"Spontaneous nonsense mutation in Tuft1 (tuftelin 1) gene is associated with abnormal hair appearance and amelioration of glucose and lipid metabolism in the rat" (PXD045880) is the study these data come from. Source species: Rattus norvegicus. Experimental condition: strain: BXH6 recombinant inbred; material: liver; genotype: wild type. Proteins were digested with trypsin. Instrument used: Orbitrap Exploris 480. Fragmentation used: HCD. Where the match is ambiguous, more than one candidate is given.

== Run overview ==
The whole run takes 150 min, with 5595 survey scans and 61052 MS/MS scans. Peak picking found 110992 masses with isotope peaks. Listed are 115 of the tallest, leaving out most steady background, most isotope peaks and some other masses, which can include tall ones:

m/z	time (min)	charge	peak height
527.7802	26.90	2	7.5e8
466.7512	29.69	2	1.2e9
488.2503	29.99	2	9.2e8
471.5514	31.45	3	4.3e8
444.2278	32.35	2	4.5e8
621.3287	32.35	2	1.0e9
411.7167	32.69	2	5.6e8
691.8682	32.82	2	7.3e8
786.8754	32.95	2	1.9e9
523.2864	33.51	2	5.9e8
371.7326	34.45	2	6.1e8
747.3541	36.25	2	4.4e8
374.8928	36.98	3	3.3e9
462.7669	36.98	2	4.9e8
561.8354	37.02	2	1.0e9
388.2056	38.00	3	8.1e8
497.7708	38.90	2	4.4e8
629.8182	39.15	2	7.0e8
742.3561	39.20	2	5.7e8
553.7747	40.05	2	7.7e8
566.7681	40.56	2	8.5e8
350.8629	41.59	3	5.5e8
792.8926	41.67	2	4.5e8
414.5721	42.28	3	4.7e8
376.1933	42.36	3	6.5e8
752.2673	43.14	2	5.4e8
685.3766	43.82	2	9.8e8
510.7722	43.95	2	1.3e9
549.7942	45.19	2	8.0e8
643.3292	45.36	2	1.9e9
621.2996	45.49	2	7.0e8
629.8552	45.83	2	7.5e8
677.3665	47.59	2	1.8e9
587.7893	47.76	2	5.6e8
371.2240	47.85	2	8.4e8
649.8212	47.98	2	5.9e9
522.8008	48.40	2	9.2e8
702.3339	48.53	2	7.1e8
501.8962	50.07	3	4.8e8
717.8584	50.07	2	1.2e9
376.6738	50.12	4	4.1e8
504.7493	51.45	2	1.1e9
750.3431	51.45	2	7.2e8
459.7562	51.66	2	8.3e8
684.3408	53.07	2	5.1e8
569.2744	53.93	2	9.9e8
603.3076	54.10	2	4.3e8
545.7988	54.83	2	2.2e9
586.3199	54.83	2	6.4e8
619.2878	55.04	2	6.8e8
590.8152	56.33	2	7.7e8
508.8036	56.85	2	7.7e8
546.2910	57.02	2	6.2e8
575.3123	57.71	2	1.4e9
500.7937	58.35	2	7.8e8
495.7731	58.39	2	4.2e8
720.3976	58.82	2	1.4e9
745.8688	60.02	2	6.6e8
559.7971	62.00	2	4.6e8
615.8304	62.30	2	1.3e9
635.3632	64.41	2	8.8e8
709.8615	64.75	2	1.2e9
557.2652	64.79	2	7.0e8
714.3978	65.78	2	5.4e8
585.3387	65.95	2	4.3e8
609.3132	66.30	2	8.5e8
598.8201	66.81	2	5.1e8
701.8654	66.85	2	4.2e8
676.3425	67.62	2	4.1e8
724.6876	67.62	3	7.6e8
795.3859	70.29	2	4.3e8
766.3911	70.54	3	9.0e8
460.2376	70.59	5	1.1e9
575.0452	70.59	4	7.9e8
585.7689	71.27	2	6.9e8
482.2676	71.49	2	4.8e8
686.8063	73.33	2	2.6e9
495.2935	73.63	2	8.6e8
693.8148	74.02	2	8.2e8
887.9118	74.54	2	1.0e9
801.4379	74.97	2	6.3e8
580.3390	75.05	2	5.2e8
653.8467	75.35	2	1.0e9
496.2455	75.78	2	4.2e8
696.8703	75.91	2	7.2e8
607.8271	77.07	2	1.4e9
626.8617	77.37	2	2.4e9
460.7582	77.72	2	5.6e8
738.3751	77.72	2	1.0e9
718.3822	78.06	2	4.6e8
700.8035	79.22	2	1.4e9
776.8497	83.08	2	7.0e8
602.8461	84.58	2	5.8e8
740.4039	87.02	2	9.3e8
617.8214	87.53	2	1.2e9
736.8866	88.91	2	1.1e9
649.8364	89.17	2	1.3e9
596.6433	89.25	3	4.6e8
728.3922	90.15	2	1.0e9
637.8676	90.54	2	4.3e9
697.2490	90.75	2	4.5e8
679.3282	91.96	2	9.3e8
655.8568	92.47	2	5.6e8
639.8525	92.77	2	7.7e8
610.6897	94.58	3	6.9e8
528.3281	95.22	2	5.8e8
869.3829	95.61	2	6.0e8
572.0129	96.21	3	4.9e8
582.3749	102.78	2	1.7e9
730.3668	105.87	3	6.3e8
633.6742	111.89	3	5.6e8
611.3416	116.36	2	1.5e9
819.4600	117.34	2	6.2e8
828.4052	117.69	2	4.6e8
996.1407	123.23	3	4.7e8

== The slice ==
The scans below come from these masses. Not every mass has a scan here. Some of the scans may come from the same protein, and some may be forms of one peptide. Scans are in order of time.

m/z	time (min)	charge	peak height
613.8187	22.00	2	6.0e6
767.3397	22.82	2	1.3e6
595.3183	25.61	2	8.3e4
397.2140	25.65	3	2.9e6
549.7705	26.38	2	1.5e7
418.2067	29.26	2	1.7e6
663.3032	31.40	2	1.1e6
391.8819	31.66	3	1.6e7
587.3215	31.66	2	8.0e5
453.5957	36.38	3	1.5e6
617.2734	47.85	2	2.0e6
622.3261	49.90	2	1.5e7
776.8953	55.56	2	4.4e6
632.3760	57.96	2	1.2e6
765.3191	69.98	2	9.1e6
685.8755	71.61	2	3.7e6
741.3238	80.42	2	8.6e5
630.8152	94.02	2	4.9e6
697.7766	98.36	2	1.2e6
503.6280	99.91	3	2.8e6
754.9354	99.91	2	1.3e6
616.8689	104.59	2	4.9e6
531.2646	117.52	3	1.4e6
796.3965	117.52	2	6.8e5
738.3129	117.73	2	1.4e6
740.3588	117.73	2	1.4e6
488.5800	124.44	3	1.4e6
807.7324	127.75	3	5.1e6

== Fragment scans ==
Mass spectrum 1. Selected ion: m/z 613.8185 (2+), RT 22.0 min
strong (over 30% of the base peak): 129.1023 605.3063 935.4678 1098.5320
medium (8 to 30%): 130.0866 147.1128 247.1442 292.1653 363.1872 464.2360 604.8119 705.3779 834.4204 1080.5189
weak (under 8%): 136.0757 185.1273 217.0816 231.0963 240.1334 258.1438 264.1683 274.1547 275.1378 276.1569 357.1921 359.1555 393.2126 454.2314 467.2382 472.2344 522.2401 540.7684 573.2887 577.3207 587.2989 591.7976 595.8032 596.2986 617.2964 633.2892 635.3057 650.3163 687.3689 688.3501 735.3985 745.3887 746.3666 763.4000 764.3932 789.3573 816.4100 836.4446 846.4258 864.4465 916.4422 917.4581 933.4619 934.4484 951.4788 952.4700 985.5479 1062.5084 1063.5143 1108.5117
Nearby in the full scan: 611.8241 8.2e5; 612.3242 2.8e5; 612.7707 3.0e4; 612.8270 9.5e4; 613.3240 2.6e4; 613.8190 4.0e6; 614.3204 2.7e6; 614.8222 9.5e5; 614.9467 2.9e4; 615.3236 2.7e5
Best match: KYTEQITSEK - 0.99
Source protein: NADH dehydrogenase [ubiquinone] 1 alpha subcomplex subunit 5 (Ndufa5, Q63362)
Explained peaks:
* 147.11 = y1
* 276.16 = y2
* 363.19 = y3
* 464.24 = y4
* 577.32 = y5
* 705.38 = y6
* 834.42 = y7
* 935.47 = y8
* 1098.53 = y9
* 292.17 = b2
* 393.21 = b3
* 650.32 = b5
* 763.40 = b6
* 864.45 = b7
* 951.48 = b8
* 1080.52 = b9
* 540.77 = b9(2+)
* 129.10 = y1-18
* 130.09 = y1-17
* 258.14 = y2-18
* 687.37 = y6-18
* 688.35 = y6-17
* 816.41 = y7-18
* 917.46 = y8-18
* 274.15 = b2-18
* 275.14 = b2-17
* 633.29 = b5-17
* 745.39 = b6-18
* 746.37 = b6-17
* 933.46 = b8-18
* 934.45 = b8-17
* 467.24 = b8-18(2+)
* 1062.51 = b9-18
* 264.17 = a2
* 735.40 = a6
* 604.81 = precursor-18(2+)
* 605.31 = precursor-17(2+)
* 217.08 = int(SE)
* 231.10 = int(TE)
* 359.16 = int(TEQ)
* 136.08 = imm. Y
* 1063.51 = b9-18 iso1

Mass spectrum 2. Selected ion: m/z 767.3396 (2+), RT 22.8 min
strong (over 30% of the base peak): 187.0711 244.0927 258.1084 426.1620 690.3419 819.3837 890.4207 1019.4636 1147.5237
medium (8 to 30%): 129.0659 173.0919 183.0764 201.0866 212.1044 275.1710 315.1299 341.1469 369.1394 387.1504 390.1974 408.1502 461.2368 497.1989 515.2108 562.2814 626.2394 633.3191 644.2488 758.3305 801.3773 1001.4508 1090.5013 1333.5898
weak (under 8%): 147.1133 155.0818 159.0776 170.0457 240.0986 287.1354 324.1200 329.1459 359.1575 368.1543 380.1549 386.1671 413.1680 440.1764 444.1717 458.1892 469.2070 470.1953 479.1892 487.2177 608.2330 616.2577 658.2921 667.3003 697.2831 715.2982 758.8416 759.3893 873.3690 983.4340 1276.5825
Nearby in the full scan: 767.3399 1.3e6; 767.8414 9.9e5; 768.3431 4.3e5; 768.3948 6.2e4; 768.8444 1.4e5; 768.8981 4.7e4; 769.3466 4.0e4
Best match: EAGEGAEAEGATADGAK - 0.99
Source protein: Myristoylated alanine-rich C-kinase substrate (Marcks, P30009)
Explained peaks:
* 147.11 = y1
* 275.17 = y3
* 390.20 = y4
* 461.24 = y5
* 562.28 = y6
* 633.32 = y7
* 690.34 = y8
* 819.38 = y9
* 890.42 = y10
* 1019.46 = y11
* 1090.50 = y12
* 1147.52 = y13
* 1333.59 = y15
* 667.30 = y15(2+)
* 201.09 = b2
* 258.11 = b3
* 387.15 = b4
* 444.17 = b5
* 515.21 = b6
* 644.25 = b7
* 801.38 = y9-18
* 1001.45 = y11-18
* 658.29 = y15-18(2+)
* 183.08 = b2-18
* 240.10 = b3-18
* 369.14 = b4-18
* 426.16 = b5-18
* 497.20 = b6-18
* 626.24 = b7-18
* 697.28 = b8-18
* 173.09 = a2
* 359.16 = a4
* 487.22 = a6
* 616.26 = a7
* 758.33 = precursor-18(2+)
* 129.07 = int(AG)
* 159.08 = int(GE-28)
* 187.07 = int(GE)
* 244.09 = int(GEG)
* 315.13 = int(AGEG)
* 329.15 = int(GAEA)

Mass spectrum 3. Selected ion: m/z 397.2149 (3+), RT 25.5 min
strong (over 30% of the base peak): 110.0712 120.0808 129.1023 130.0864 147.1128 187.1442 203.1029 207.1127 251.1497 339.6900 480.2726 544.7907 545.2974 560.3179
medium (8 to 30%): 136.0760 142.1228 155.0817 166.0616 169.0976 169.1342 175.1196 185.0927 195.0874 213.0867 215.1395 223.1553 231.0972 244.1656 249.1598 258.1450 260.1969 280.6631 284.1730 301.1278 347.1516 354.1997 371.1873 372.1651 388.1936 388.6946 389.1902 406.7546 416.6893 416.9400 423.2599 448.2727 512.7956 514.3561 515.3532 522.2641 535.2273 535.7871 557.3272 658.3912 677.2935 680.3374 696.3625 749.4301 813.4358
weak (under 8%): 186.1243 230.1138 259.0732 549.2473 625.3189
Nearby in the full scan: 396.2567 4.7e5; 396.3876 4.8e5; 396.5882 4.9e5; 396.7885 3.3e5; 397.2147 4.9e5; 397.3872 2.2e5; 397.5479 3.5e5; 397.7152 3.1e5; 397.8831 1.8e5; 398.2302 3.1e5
Best match: TEM(ox)VRPALEK - 0.99
Source protein: Aldo-keto reductase family 1, member C13 (Akr1c12, A0A8I6AWI6)
Explained peaks:
* 147.11 = y1
* 557.33 = y5
* 406.75 = y7(2+)
* 480.27 = y8(2+)
* 544.79 = y9(2+)
* 231.10 = b2
* 522.26 = b9(2+)
* 129.10 = y1-18
* 130.09 = y1-17
* 258.15 = y2-18
* 448.27 = y8-64(2+)
* 512.80 = y9-64(2+)
* 535.79 = y9-18(2+)
* 213.09 = b2-18
* 203.10 = a2
* 545.30 = y9(2+) iso1

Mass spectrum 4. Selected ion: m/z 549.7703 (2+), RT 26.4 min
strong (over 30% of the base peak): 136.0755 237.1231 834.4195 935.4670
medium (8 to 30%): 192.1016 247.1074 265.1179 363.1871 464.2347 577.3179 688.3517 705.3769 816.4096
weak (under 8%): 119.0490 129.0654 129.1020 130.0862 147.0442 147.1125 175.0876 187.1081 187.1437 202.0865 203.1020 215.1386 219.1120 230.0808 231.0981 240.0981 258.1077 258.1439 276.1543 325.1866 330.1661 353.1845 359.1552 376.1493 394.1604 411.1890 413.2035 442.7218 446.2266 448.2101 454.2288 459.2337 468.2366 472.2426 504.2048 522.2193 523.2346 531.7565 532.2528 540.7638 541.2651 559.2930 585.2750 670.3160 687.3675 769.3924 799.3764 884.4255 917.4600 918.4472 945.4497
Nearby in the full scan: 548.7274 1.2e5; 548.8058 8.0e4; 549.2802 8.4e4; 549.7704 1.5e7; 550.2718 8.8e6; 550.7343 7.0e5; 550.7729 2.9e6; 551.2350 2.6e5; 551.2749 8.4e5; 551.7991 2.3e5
Compared with scan 1, this peptide measures about 128.10 Da lighter. Recurring here: scan 1's y1, y2, y3, y4, y5, y6, y7 and y8. Moved by the same mass: that scan's b3 to 265.12 (b2 here), b5 to 522.22 (b4 here).
Best match: YTEQITSEK - 0.99
Source protein: NADH dehydrogenase [ubiquinone] 1 alpha subcomplex subunit 5 (Ndufa5, Q63362)
Explained peaks:
* 147.11 = y1
* 276.15 = y2
* 363.19 = y3
* 464.23 = y4
* 577.32 = y5
* 705.38 = y6
* 834.42 = y7
* 935.47 = y8
* 468.24 = y8(2+)
* 265.12 = b2
* 394.16 = b3
* 522.22 = b4
* 129.10 = y1-18
* 130.09 = y1-17
* 258.14 = y2-18
* 446.23 = y4-18
* 687.37 = y6-18
* 688.35 = y6-17
* 816.41 = y7-18
* 917.46 = y8-18
* 918.45 = y8-17
* 459.23 = y8-18(2+)
* 247.11 = b2-18
* 376.15 = b3-18
* 504.20 = b4-18
* 237.12 = a2
* 540.76 = precursor-18(2+)
* 203.10 = int(TE-28)
* 231.10 = int(TE)
* 240.10 = int(EQ-18)
* 258.11 = int(EQ)
* 359.16 = int(TEQ)
* 472.24 = int(TEQI)
* 136.08 = imm. Y
* 541.27 = precursor-18(2+) iso1
Further peaks fit a co-eluting peptide: TLDALHSGER, 2+, precursor 549.78. Ions: b2 215.14, b3 330.17, y5 585.28, y7 769.39, y8 884.43

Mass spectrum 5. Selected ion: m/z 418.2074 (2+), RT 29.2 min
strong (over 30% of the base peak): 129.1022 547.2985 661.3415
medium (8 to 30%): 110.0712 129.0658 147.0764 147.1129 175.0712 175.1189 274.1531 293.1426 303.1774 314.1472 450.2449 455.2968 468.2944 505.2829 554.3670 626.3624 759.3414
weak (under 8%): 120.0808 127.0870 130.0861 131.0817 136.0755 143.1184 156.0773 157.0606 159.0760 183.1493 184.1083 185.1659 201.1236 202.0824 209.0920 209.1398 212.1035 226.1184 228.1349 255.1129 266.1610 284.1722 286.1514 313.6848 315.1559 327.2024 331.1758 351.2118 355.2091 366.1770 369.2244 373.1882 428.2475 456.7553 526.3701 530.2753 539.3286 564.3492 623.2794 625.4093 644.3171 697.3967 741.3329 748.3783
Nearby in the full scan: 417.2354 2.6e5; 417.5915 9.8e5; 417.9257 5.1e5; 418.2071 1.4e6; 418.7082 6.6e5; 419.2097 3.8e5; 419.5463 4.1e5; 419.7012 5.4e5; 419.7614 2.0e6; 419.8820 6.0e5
Best match: SSNPFQR - 0.99
Source protein: Cytochrome c oxidase copper chaperone COX11 (Cox11, D3ZNJ0)
Explained peaks:
* 175.12 = y1
* 303.18 = y2
* 450.24 = y3
* 547.30 = y4
* 274.15 = y4(2+)
* 661.34 = y5
* 331.18 = y5(2+)
* 748.38 = y6
* 175.07 = b2
* 286.15 = y2-17
* 530.28 = y4-17
* 644.32 = y5-17
* 366.18 = y6-17(2+)
* 157.06 = b2-18
* 147.08 = a2
* 184.11 = int(NP-28)
* 202.08 = int(SN)
* 212.10 = int(NP)
* 373.19 = int(PFQ)
* 120.08 = imm. F

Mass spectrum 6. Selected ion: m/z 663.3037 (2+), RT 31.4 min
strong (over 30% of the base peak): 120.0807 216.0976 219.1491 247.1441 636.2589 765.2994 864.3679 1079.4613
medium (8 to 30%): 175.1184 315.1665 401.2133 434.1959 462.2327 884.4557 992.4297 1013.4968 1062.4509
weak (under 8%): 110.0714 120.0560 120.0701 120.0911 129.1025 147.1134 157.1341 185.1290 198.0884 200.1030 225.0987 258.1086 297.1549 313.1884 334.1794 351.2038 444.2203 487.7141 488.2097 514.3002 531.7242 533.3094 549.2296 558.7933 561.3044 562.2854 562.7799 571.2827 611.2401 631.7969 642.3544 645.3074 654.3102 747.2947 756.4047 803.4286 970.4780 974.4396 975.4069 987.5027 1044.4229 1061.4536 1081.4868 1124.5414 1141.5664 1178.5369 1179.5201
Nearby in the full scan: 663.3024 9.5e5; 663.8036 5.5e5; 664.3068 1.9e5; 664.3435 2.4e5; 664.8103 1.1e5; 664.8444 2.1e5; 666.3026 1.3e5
Best match: FVSQVESDSGDR - 0.99
Source protein: Hexokinase-4 (Gck, P17712)
Explained peaks:
* 175.12 = y1
* 434.20 = y4
* 549.23 = y5
* 636.26 = y6
* 765.30 = y7
* 864.37 = y8
* 992.43 = y9
* 1079.46 = y10
* 1178.54 = y11
* 247.14 = b2
* 334.18 = b3
* 462.23 = b4
* 561.30 = b5
* 747.29 = y7-18
* 975.41 = y9-17
* 487.71 = y9-18(2+)
* 488.21 = y9-17(2+)
* 1061.45 = y10-18
* 1062.45 = y10-17
* 531.72 = y10-17(2+)
* 444.22 = b4-18
* 219.15 = a2
* 533.31 = a5
* 198.09 = int(SQ-18)
* 216.10 = int(SQ)
* 297.15 = int(VSQ-18)
* 315.17 = int(VSQ)
* 120.08 = imm. F

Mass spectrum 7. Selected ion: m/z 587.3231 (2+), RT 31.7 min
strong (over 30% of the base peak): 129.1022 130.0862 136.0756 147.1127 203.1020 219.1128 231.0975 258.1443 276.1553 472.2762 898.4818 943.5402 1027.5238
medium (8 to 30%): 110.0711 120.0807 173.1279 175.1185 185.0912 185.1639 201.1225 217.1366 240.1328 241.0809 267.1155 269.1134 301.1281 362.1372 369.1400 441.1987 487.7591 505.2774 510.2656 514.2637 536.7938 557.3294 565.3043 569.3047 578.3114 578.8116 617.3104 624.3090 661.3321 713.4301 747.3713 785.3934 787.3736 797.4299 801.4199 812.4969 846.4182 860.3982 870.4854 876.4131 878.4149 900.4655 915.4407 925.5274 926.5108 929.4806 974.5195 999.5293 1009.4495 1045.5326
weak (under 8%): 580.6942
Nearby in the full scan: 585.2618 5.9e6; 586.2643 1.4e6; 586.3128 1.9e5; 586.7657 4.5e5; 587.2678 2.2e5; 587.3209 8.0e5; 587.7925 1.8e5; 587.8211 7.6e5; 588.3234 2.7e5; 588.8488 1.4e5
Compared with scan 3, this peptide measures about 15.99 Da lighter. The peaks in common include that scan's b2, y1 and y5. Shifted by that mass, divided by the ion's charge: scan 3's b9(2+) to 514.26, y8(2+) to 472.28, y9(2+) to 536.79.
Best match: TEMVRPALEK - 0.99
Source protein: Aldo-keto reductase family 1, member C13 (Akr1c12, A0A8I6AWI6)
Explained peaks:
* 147.11 = y1
* 276.16 = y2
* 557.33 = y5
* 713.43 = y6
* 812.50 = y7
* 943.54 = y8
* 472.28 = y8(2+)
* 536.79 = y9(2+)
* 231.10 = b2
* 362.14 = b3
* 617.31 = b5
* 785.39 = b7
* 898.48 = b8
* 1027.52 = b9
* 514.26 = b9(2+)
* 129.10 = y1-18
* 130.09 = y1-17
* 258.14 = y2-18
* 925.53 = y8-18
* 926.51 = y8-17
* 203.10 = a2
* 870.49 = a8
* 999.53 = a9
* 578.31 = precursor-18(2+)

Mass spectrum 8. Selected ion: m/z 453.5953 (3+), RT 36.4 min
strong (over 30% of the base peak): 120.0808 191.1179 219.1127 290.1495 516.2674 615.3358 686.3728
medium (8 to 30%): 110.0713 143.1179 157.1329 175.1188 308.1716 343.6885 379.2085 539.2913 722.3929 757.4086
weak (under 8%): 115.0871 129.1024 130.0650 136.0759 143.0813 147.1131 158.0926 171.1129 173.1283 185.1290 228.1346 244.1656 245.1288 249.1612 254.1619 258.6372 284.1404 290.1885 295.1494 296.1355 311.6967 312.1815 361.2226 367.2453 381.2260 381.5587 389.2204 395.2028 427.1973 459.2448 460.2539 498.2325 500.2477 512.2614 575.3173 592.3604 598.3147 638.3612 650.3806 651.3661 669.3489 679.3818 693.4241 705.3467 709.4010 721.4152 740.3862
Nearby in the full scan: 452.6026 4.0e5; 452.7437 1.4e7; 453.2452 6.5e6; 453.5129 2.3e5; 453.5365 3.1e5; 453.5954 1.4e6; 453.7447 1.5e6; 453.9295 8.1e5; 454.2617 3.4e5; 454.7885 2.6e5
Best match: RPLPWAVSAHPK - 0.99
Source protein: Methylenetetrahydrofolate reductase (Mthfr, A6IU41)
Explained peaks:
* 147.11 = y1
* 244.17 = y2
* 381.23 = y3
* 191.12 = y3(2+)
* 539.29 = y5
* 638.36 = y6
* 709.40 = y7
* 254.16 = b2
* 367.25 = b3
* 650.38 = b5
* 721.42 = b6
* 129.10 = y1-18
* 175.12 = b3-18(2+)
* 693.42 = a6
* 110.07 = imm. H

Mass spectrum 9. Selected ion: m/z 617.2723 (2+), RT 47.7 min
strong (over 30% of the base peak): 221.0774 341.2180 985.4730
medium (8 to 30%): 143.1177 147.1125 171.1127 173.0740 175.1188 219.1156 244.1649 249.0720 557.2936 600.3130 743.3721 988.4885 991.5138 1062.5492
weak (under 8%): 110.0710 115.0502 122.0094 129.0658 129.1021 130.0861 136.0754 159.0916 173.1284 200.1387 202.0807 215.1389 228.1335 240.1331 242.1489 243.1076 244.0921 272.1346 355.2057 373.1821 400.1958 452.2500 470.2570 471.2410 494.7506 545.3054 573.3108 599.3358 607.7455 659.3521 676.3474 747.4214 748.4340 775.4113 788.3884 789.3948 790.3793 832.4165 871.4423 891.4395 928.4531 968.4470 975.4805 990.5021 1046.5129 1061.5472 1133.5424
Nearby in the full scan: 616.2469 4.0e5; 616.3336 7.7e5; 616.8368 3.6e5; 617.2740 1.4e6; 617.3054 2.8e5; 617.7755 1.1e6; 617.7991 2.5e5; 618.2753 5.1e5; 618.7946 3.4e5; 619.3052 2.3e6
Best match: C(mmts)VGGQWSEPPK - 0.99
Source protein: Complement factor H (Cfh, Q91YB6)
Explained peaks:
* 147.11 = y1
* 244.16 = y2
* 341.22 = y3
* 470.26 = y4
* 557.29 = y5
* 743.37 = y6
* 928.45 = y8
* 985.47 = y9
* 249.07 = b2
* 129.10 = y1-18
* 130.09 = y1-17
* 452.25 = y4-18
* 968.45 = y9-17
* 122.01 = a1
* 221.08 = a2
* 115.05 = int(GG)
* 243.11 = int(GGQ)
* 159.09 = imm. W

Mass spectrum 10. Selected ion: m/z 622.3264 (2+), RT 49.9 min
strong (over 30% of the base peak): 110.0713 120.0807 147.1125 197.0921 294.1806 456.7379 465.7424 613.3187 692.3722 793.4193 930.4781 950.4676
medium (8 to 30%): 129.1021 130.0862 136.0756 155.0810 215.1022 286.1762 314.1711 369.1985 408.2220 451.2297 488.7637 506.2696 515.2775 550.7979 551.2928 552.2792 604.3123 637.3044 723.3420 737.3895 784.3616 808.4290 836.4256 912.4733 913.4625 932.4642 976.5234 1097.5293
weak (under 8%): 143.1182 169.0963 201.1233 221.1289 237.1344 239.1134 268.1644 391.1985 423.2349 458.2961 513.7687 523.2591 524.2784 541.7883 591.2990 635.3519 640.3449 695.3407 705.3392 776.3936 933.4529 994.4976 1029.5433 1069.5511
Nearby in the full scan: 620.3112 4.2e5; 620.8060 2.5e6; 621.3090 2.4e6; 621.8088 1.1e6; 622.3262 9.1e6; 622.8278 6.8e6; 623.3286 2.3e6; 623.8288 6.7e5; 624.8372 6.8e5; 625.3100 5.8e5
Best match: (ac)-TAVHTGNINFK - 0.99
Source protein: Catenin alpha-1 (Ctnna1, Q5U302)
Explained peaks:
* 147.11 = y1
* 294.18 = y2
* 408.22 = y3
* 635.35 = y5
* 692.37 = y6
* 793.42 = y7
* 930.48 = y8
* 465.74 = y8(2+)
* 1029.54 = y9
* 515.28 = y9(2+)
* 550.80 = y10(2+)
* 215.10 = b2
* 314.17 = b3
* 451.23 = b4
* 552.28 = b5
* 723.34 = b7
* 836.43 = b8
* 950.47 = b9
* 1097.53 = b10
* 129.10 = y1-18
* 130.09 = y1-17
* 391.20 = y3-17
* 776.39 = y7-17
* 912.47 = y8-18
* 456.74 = y8-18(2+)
* 506.27 = y9-18(2+)
* 541.79 = y10-18(2+)
* 197.09 = b2-18
* 932.46 = b9-18
* 286.18 = a3
* 423.23 = a4
* 524.28 = a5
* 613.32 = precursor-18(2+)
* 237.13 = int(VH)
* 239.11 = int(HT)
* 110.07 = imm. H
* 120.08 = imm. F
Further peaks fit a co-eluting peptide: GPLPAAPPAAPER, 2+, precursor 622.34. Ions: b2 155.08, b3 268.16, y6 640.34, y7 737.39, y8 808.43, y10 976.52

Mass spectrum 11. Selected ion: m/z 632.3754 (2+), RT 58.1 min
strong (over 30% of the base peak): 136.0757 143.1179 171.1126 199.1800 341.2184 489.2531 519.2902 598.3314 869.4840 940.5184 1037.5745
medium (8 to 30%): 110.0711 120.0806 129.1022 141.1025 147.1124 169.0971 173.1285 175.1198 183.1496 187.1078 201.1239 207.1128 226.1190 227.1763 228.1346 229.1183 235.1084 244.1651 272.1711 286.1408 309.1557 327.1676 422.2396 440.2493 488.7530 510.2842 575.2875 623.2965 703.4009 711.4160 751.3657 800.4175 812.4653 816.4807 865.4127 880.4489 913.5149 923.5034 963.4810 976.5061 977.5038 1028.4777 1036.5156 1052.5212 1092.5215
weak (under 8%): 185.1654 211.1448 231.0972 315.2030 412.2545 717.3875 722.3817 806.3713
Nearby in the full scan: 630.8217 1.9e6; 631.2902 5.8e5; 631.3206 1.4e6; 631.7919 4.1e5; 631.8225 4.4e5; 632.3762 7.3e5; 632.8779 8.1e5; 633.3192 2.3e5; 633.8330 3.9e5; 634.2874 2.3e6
Best match: ILPAGTLPTQPR - 0.99
Source protein: Interferon regulatory factor 9 (Irf9, A0A8I5ZQE9)
Explained peaks:
* 175.12 = y1
* 272.17 = y2
* 598.33 = y5
* 711.42 = y6
* 812.47 = y7
* 869.48 = y8
* 940.52 = y9
* 1037.57 = y10
* 519.29 = y10(2+)
* 227.18 = b2
* 923.50 = y9-17
* 510.28 = y10-18(2+)
* 199.18 = a2
* 226.12 = int(PAG)
* 309.16 = int(PTQ-18)
* 327.17 = int(PTQ)
* 440.25 = int(LPTQ)

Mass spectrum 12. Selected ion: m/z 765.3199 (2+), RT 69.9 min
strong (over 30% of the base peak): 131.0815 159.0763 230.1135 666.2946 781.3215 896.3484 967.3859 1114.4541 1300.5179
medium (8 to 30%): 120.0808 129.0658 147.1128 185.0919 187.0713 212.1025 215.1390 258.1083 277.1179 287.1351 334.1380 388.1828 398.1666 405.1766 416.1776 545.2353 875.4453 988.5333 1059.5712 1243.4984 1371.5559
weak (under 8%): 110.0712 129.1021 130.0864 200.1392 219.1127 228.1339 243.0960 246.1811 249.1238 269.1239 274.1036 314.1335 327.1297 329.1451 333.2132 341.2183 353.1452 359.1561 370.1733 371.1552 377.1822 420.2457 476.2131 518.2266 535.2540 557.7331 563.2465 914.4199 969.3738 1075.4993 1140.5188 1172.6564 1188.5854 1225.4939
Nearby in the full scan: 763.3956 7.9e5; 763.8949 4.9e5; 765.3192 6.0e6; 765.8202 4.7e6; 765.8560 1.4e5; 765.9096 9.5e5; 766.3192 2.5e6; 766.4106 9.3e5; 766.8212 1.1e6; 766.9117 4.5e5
Best match: SAAGEFADDPC(mmts)SSVK - 0.99
Source protein: Catenin alpha-1 (Ctnna1, Q5U302)
Explained peaks:
* 147.11 = y1
* 246.18 = y2
* 333.21 = y3
* 420.25 = y4
* 666.29 = y6
* 781.32 = y7
* 896.35 = y8
* 967.39 = y9
* 1114.45 = y10
* 557.73 = y10(2+)
* 1243.50 = y11
* 1300.52 = y12
* 1371.56 = y13
* 159.08 = b2
* 230.11 = b3
* 287.14 = b4
* 416.18 = b5
* 563.25 = b6
* 129.10 = y1-18
* 130.09 = y1-17
* 1225.49 = y11-18
* 212.10 = b3-18
* 269.12 = b4-18
* 398.17 = b5-18
* 545.24 = b6-18
* 131.08 = a2
* 388.18 = a5
* 535.25 = a6
* 129.07 = int(AG)
* 187.07 = int(GE)
* 219.11 = int(FA)
* 249.12 = int(EF-28)
* 258.11 = int(AGE)
* 277.12 = int(EF)
* 329.15 = int(AAGE)
* 334.14 = int(GEF)
* 405.18 = int(AGEF)
* 120.08 = imm. F
Further peaks fit a co-eluting peptide: ASAELALGENSEVLK, 2+, precursor 765.91. Ions: b4 359.16, y8 875.45, y9 988.53, y10 1059.57, y11 1172.66

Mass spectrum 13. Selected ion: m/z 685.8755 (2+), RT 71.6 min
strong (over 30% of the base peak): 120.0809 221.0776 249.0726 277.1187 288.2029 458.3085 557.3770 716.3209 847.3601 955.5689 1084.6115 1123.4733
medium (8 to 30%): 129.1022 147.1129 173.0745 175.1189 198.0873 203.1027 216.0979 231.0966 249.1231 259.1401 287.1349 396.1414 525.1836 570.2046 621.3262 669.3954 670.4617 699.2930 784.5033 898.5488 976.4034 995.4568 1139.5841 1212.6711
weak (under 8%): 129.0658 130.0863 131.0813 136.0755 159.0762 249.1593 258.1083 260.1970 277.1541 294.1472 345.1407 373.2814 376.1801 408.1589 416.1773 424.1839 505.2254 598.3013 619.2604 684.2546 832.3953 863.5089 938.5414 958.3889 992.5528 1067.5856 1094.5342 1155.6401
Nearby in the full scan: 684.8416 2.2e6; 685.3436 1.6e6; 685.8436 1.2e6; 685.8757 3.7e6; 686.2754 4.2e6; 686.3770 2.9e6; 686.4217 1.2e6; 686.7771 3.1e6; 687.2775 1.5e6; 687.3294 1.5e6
Best match: ASGAEGNNIVGLLR - 0.99
Source protein: Hexokinase-4 (Gck, P17712)
Explained peaks:
* 175.12 = y1
* 288.20 = y2
* 458.31 = y4
* 557.38 = y5
* 670.46 = y6
* 784.50 = y7
* 898.55 = y8
* 955.57 = y9
* 1084.61 = y10
* 1155.64 = y11
* 1212.67 = y12
* 159.08 = b2
* 216.10 = b3
* 287.13 = b4
* 416.18 = b5
* 938.54 = y9-17
* 1067.59 = y10-17
* 198.09 = b3-18
* 684.25 = b8-17
* 131.08 = a2
* 259.14 = a4
* 129.07 = int(GA)
* 258.11 = int(GAE)
* 345.14 = int(SGAE)
Further peaks fit a co-eluting peptide: C(mmts)VFEMPNENDK, 2+, precursor 686.27. Ions: y1 147.11, b2 249.07, y3 376.18, b3 396.14, y4 505.23, b4 525.18, y6 716.32, y7 847.36, y8 976.40, y9 1123.47

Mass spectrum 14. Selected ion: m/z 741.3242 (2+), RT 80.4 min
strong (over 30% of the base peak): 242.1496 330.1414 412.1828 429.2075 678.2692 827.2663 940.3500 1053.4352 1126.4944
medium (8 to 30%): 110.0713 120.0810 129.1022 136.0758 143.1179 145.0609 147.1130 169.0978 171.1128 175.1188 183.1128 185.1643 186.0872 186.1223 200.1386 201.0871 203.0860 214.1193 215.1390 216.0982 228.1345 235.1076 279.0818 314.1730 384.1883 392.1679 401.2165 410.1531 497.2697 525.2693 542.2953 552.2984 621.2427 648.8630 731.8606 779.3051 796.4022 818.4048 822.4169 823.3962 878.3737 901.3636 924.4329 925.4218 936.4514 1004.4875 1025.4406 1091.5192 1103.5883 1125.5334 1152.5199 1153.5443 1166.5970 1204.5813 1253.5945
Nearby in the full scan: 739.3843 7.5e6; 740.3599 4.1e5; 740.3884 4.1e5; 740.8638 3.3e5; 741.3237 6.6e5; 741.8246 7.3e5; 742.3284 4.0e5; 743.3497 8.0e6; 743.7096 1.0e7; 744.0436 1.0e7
Best match: SGANVLIC(mmts)GPNGC(mmts)GK - 0.99
Source protein: ATP-binding cassette sub-family D member 3 (Abcd3, P16970)
Explained peaks:
* 147.11 = y1
* 410.15 = y4
* 621.24 = y6
* 678.27 = y7
* 827.27 = y8
* 940.35 = y9
* 1053.44 = y10
* 145.06 = b2
* 216.10 = b3
* 330.14 = b4
* 429.21 = b5
* 542.30 = b6
* 129.10 = y1-18
* 186.12 = y2-18
* 412.18 = b5-17
* 525.27 = b6-17
* 401.22 = a5
* 186.09 = int(AN)
* 214.12 = int(NV)

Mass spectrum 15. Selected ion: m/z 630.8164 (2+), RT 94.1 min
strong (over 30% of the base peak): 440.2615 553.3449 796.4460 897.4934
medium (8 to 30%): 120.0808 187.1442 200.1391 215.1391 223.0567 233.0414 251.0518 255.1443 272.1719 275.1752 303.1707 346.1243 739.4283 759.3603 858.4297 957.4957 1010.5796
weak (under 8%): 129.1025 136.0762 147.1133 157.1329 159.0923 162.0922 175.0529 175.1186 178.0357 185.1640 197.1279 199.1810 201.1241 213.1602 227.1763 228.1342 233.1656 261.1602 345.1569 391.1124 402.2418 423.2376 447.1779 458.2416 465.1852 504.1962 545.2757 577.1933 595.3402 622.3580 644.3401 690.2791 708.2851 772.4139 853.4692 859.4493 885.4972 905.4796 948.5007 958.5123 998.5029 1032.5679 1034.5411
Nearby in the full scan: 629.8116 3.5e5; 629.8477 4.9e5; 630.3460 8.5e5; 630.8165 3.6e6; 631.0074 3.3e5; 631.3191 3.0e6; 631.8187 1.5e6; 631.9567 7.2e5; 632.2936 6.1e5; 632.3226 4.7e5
Best match: C(mmts)TITGWIPAPR - 0.99
Source protein: Complement factor H (Cfh, Q91YB6)
Explained peaks:
* 175.12 = y1
* 272.17 = y2
* 440.26 = y4
* 553.34 = y5
* 739.43 = y6
* 796.45 = y7
* 897.49 = y8
* 1010.58 = y9
* 251.05 = b2
* 465.19 = b4
* 708.29 = b6
* 255.14 = y2-17
* 423.24 = y4-17
* 233.04 = b2-18
* 346.12 = b3-18
* 447.18 = b4-18
* 504.20 = b5-18
* 690.28 = b6-18
* 223.06 = a2
* 187.14 = int(TI-28)
* 197.13 = int(TI-18)
* 215.14 = int(TI)
* 345.16 = int(TGW)
* 458.24 = int(ITGW)
* 159.09 = imm. W

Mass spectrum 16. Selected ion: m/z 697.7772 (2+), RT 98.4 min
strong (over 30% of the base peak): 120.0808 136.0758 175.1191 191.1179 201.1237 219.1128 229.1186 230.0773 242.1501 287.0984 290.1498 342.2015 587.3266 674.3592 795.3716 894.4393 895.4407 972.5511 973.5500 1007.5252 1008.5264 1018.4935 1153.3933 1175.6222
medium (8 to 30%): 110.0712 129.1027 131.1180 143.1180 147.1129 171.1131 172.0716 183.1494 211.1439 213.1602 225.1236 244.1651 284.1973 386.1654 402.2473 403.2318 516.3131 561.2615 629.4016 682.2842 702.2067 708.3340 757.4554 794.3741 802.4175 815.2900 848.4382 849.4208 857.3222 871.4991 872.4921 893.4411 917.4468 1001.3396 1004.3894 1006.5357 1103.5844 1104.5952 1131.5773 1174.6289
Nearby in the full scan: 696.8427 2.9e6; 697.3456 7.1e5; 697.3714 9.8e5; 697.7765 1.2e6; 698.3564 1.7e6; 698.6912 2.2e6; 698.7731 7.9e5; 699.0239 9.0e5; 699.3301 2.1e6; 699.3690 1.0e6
Best match: IQC(mmts)FC(mmts)FEEQR - 0.99
Source protein: Cytochrome c oxidase copper chaperone COX11 (Cox11, D3ZNJ0)
Explained peaks:
* 175.12 = y1
* 561.26 = y4
* 708.33 = y5
* 857.32 = y6
* 1004.39 = y7
* 1153.39 = y8
* 242.15 = b2
* 225.12 = b2-17
* 120.08 = imm. F
Further peaks fit a co-eluting peptide: DLLVTGAYEITDQSGGAGGLR, 3+, precursor 698.36. Ions: b2 229.12, b3 342.20, y4 402.25, y7 587.33, y8 674.36, y9 802.42, y10 917.45, y11 1018.49, y12 1131.58

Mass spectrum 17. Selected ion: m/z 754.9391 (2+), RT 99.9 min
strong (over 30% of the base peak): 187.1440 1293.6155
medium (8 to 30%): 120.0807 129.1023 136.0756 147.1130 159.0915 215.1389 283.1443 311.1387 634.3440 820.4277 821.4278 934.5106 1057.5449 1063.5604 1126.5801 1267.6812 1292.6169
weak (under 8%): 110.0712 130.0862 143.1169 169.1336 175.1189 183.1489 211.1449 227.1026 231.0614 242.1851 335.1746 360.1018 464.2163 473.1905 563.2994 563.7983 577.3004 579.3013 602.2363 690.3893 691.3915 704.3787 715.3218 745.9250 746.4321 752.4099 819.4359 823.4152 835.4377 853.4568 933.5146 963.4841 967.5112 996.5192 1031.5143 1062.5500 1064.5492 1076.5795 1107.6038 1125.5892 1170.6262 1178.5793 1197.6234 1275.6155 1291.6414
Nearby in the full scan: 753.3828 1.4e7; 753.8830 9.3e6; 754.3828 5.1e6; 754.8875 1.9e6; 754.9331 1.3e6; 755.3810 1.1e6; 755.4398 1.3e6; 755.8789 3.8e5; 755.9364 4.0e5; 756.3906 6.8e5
Best match: KLPLGFTFSFPVR - 0.99
Source protein: Hexokinase-4 (Gck, P17712)
Explained peaks:
* 175.12 = y1
* 752.41 = y6
* 853.46 = y7
* 1057.54 = y9
* 1170.63 = y10
* 1267.68 = y11
* 634.34 = y11(2+)
* 242.19 = b2
* 835.44 = y7-18
* 577.30 = y10-17(2+)
* 745.93 = precursor-18(2+)
* 120.08 = imm. F
* 746.43 = precursor-18(2+) iso1

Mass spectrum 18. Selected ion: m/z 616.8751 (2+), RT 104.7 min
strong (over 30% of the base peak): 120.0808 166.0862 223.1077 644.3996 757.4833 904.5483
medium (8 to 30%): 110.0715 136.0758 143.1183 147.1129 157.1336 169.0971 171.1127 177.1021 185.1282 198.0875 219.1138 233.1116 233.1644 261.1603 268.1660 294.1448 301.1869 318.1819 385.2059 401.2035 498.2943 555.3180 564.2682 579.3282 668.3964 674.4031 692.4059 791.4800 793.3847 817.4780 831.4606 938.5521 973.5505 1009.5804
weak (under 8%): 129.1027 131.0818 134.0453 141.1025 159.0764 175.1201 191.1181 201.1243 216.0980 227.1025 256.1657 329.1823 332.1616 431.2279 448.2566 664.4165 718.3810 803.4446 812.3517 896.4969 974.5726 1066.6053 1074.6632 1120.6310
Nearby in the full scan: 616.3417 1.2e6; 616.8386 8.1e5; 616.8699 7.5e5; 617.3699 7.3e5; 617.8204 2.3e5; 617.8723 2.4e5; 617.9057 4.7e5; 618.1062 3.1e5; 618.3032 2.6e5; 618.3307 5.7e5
Best match: GTGLFIGVDLIK - 0.90
Source protein: 5-phosphohydroxy-L-lysine phospho-lyase (Phykpl, A0A8J8XD81)
Explained peaks:
* 147.11 = y1
* 644.40 = y6
* 757.48 = y7
* 904.55 = y8
* 1074.66 = y10
* 159.08 = b2
* 216.10 = b3
* 329.18 = b4
* 129.10 = y1-18
* 198.09 = b3-18
* 131.08 = a2
* 301.19 = a4
* 318.18 = int(GLF)
* 385.21 = int(IGVD)
* 120.08 = imm. F

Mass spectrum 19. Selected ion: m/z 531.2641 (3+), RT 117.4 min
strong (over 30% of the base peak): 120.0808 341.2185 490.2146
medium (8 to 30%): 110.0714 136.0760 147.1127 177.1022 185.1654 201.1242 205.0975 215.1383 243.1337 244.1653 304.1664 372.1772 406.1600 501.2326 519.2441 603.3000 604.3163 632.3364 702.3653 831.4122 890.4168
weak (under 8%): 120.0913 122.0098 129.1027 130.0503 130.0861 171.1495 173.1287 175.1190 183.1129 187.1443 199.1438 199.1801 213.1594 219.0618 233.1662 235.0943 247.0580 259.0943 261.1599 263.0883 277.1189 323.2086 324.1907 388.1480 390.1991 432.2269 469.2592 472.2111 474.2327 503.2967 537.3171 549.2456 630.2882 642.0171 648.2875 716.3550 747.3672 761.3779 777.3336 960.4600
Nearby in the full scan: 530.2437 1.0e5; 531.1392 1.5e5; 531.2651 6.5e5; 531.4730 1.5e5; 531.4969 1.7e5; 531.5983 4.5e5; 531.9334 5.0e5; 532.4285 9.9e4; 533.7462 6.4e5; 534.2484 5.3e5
Best match: IEEFLEEVLC(mmts)PPK - 0.99
Source protein: Chloride intracellular channel protein 4 (Clic4, Q9Z0W7)
Explained peaks:
* 147.11 = y1
* 244.17 = y2
* 341.22 = y3
* 490.21 = y4
* 603.30 = y5
* 702.37 = y6
* 831.41 = y7
* 960.46 = y8
* 243.13 = b2
* 372.18 = b3
* 519.24 = b4
* 632.34 = b5
* 761.38 = b6
* 890.42 = b7
* 129.10 = y1-18
* 130.09 = y1-17
* 323.21 = y3-18
* 324.19 = y3-17
* 472.21 = y8-17(2+)
* 501.23 = b4-18
* 215.14 = a2
* 185.17 = int(VL-28)
* 213.16 = int(VL)
* 219.06 = int(C(mmts)P-28)
* 233.17 = int(FL-28)
* 235.09 = int(LC(mmts)-28)
* 247.06 = int(C(mmts)P)
* 259.09 = int(EE)
* 261.16 = int(FL)
* 263.09 = int(LC(mmts))
* 277.12 = int(EF)
* 388.15 = int(EEF-18)
* 406.16 = int(EEF)
* 120.08 = imm. F

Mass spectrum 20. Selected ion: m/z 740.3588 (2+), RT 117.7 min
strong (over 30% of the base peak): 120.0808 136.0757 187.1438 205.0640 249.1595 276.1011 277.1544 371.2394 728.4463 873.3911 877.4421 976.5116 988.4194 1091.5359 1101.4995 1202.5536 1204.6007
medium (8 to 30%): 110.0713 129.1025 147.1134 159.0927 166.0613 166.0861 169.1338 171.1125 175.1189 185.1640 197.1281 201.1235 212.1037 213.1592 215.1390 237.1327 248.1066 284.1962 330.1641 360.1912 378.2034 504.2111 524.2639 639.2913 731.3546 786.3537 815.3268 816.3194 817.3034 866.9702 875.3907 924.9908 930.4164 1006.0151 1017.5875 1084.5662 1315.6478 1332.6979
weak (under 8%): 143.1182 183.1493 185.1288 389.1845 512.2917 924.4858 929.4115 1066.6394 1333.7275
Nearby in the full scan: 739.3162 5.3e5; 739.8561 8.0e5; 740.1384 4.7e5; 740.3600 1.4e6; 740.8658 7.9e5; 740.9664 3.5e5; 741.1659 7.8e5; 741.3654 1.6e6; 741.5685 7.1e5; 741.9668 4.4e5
Best match: M(ox)GALDVC(mmts)PFIPVR - 0.99
Source protein: Formimidoyltransferase-cyclodeaminase (Ftcd, O88618)
Explained peaks:
* 175.12 = y1
* 371.24 = y3
* 728.45 = y6
* 877.44 = y7
* 976.51 = y8
* 1091.54 = y9
* 205.06 = b2
* 276.10 = b3
* 389.18 = b4
* 504.21 = b5
* 1315.65 = y12-17
* 212.10 = b3-64
* 248.11 = a3
* 731.35 = precursor-18(2+)
* 120.08 = imm. F

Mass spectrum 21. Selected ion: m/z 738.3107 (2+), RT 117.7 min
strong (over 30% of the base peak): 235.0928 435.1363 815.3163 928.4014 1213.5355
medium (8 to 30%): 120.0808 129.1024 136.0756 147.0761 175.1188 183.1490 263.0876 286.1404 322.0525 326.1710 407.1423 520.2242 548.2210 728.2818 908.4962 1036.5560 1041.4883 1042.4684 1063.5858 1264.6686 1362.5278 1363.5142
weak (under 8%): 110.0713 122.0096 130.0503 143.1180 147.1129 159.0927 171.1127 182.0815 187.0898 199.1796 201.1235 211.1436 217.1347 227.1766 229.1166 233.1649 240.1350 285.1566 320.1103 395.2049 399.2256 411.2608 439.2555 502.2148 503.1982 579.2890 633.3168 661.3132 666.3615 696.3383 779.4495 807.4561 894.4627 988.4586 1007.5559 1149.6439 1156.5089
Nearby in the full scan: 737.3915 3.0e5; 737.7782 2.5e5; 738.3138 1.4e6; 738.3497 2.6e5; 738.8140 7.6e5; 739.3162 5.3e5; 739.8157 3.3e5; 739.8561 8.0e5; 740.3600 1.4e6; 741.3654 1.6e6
Best match: LC(mmts)GDLISC(mmts)FQER - 0.99
Source protein: Protein kinase C and casein kinase substrate in neurons 3 (Pacsin3, A0A8I6AS02)
Explained peaks:
* 175.12 = y1
* 579.29 = y4
* 728.28 = y5
* 815.32 = y6
* 928.40 = y7
* 1041.49 = y8
* 1156.51 = y9
* 1213.54 = y10
* 1362.53 = y11
* 263.09 = b2
* 320.11 = b3
* 435.14 = b4
* 548.22 = b5
* 235.09 = a2
* 407.14 = a4
* 520.22 = a5
* 199.18 = int(LI-28)
* 201.12 = int(IS)
* 227.18 = int(LI)
* 229.12 = int(DL)
* 286.14 = int(GDL)
* 322.05 = int(C(mmts)GD)
* 399.23 = int(GDLI)
* 120.08 = imm. F

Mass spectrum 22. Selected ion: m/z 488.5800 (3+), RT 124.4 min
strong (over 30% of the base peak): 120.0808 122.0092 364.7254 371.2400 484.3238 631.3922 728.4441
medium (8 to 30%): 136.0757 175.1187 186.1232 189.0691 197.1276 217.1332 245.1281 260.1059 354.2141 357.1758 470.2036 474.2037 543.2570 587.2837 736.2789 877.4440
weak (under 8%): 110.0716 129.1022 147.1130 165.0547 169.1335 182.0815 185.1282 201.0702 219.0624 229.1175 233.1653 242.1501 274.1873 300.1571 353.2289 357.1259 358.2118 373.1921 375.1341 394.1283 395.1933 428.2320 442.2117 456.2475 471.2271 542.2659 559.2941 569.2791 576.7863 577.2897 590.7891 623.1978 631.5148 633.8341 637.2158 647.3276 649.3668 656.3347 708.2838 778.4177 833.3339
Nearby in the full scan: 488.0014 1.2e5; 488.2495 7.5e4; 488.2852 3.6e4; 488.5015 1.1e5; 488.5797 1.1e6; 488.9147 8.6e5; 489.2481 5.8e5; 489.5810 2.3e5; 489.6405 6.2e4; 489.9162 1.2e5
Compared with scan 20, this peptide measures about 15.98 Da lighter. The peaks in common include that scan's y1, y3, y6 and y7. Moved by the same mass: scan 20's b4 to 373.19.
Best match: MGALDVC(mmts)PFIPVR - 0.99
Source protein: Formimidoyltransferase-cyclodeaminase (Ftcd, O88618)
Explained peaks:
* 175.12 = y1
* 274.19 = y2
* 371.24 = y3
* 186.12 = y3(2+)
* 484.32 = y4
* 631.39 = y5
* 728.44 = y6
* 364.73 = y6(2+)
* 877.44 = y7
* 189.07 = b2
* 260.11 = b3
* 373.19 = b4
* 587.28 = b6
* 736.28 = b7
* 833.33 = b8
* 353.23 = y3-18
* 354.21 = y3-17
* 470.20 = b5-18
* 569.28 = b6-18
* 559.29 = a6
* 708.28 = a7
* 169.13 = int(PV-28)
* 185.13 = int(AL)
* 197.13 = int(PV)
* 217.13 = int(PF-28)
* 229.12 = int(LD)
* 242.15 = int(GAL)
* 245.13 = int(PF)
* 300.16 = int(ALD)
* 357.18 = int(GALD)
* 358.21 = int(PFI)
* 120.08 = imm. F

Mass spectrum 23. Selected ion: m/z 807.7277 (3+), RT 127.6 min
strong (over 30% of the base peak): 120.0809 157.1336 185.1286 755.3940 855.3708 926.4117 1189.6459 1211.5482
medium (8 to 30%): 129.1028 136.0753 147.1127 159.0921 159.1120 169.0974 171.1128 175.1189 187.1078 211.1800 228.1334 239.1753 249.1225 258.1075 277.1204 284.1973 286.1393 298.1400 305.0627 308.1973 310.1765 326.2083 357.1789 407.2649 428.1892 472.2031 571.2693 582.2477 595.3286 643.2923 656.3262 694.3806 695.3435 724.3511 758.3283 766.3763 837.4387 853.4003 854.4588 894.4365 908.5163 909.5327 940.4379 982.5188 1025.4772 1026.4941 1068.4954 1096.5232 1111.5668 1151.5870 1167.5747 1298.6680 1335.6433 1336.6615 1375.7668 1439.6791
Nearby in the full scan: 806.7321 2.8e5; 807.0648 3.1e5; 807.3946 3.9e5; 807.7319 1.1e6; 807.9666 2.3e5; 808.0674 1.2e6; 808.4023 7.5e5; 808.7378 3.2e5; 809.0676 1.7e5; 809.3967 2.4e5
Best match: AIVAGDEVVQEVDAVAPDC(mmts)SFLK - 0.99
Source protein: Acyl-coenzyme A synthetase ACSM2, mitochondrial (Acsm2, O70490)
Explained peaks:
* 147.11 = y1
* 407.26 = y3
* 643.29 = y5
* 758.33 = y6
* 855.37 = y7
* 428.19 = y7(2+)
* 926.41 = y8
* 1025.48 = y9
* 1096.52 = y10
* 1211.55 = y11
* 1439.68 = y13
* 185.13 = b2
* 284.20 = b3
* 656.33 = b7
* 755.39 = b8
* 854.46 = b9
* 982.52 = b10
* 1111.57 = b11
* 129.10 = y1-18
* 157.13 = a2
* 169.10 = int(AP)
* 171.11 = int(VA)
* 228.13 = int(VQ)
* 258.11 = int(QE)
* 286.14 = int(VDA)
* 357.18 = int(VQE)
* 472.20 = int(QEVD)
* 120.08 = imm. F

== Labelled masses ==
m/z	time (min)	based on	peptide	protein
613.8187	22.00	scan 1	KYTEQITSEK	Ndufa5
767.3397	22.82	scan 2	EAGEGAEAEGATADGAK	Marcks
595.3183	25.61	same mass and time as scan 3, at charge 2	TEM(ox)VRPALEK	Akr1c12
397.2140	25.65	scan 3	TEM(ox)VRPALEK	Akr1c12
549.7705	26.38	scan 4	YTEQITSEK	Ndufa5
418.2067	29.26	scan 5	SSNPFQR	Cox11
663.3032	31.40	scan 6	FVSQVESDSGDR	Gck
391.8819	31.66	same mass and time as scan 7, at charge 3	TEMVRPALEK	Akr1c12
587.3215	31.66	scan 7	TEMVRPALEK	Akr1c12
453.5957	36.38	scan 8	RPLPWAVSAHPK	Mthfr
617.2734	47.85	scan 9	C(mmts)VGGQWSEPPK	Cfh
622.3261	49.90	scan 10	(ac)-TAVHTGNINFK	Ctnna1
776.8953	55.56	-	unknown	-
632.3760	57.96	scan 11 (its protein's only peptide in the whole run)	ILPAGTLPTQPR	Irf9 (rests on one peptide)
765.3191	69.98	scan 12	SAAGEFADDPC(mmts)SSVK	Ctnna1
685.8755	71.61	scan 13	ASGAEGNNIVGLLR	Gck
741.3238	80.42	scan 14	SGANVLIC(mmts)GPNGC(mmts)GK	Abcd3
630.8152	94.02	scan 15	C(mmts)TITGWIPAPR	Cfh
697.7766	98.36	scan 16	IQC(mmts)FC(mmts)FEEQR	Cox11
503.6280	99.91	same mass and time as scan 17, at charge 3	KLPLGFTFSFPVR	Gck
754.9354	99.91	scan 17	KLPLGFTFSFPVR	Gck
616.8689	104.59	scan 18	GTGLFIGVDLIK	Phykpl
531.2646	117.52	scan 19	IEEFLEEVLC(mmts)PPK	Clic4
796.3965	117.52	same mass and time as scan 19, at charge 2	IEEFLEEVLC(mmts)PPK	Clic4
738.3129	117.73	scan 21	LC(mmts)GDLISC(mmts)FQER	Pacsin3
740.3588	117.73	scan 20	M(ox)GALDVC(mmts)PFIPVR	Ftcd
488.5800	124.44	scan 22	MGALDVC(mmts)PFIPVR	Ftcd
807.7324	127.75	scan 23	AIVAGDEVVQEVDAVAPDC(mmts)SFLK	Acsm2

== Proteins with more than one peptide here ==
- Scans 1 and 4: 2 peptides of NADH dehydrogenase [ubiquinone] 1 alpha subcomplex subunit 5 (Ndufa5, Q63362). These scans cover residues 46-55 of its 116 residues.
- Scans 5 and 16: 2 peptides of Cytochrome c oxidase copper chaperone COX11 (Cox11, D3ZNJ0). These scans cover residues 75-81 and 252-261 of its 313 residues.
- Scans 6, 13 and 17: 3 peptides of Hexokinase-4 (Gck, P17712). These scans cover residues 143-155, 173-186 and 334-345 of its 465 residues.
- Scans 9 and 15: 2 peptides of Complement factor H (Cfh, Q91YB6). These scans cover residues 309-319 and 979-989 of its 1236 residues.
- Scans 10 and 12: 2 peptides of Catenin alpha-1 (Ctnna1, Q5U302). These scans cover residues 16-26 and 120-134 of its 922 residues.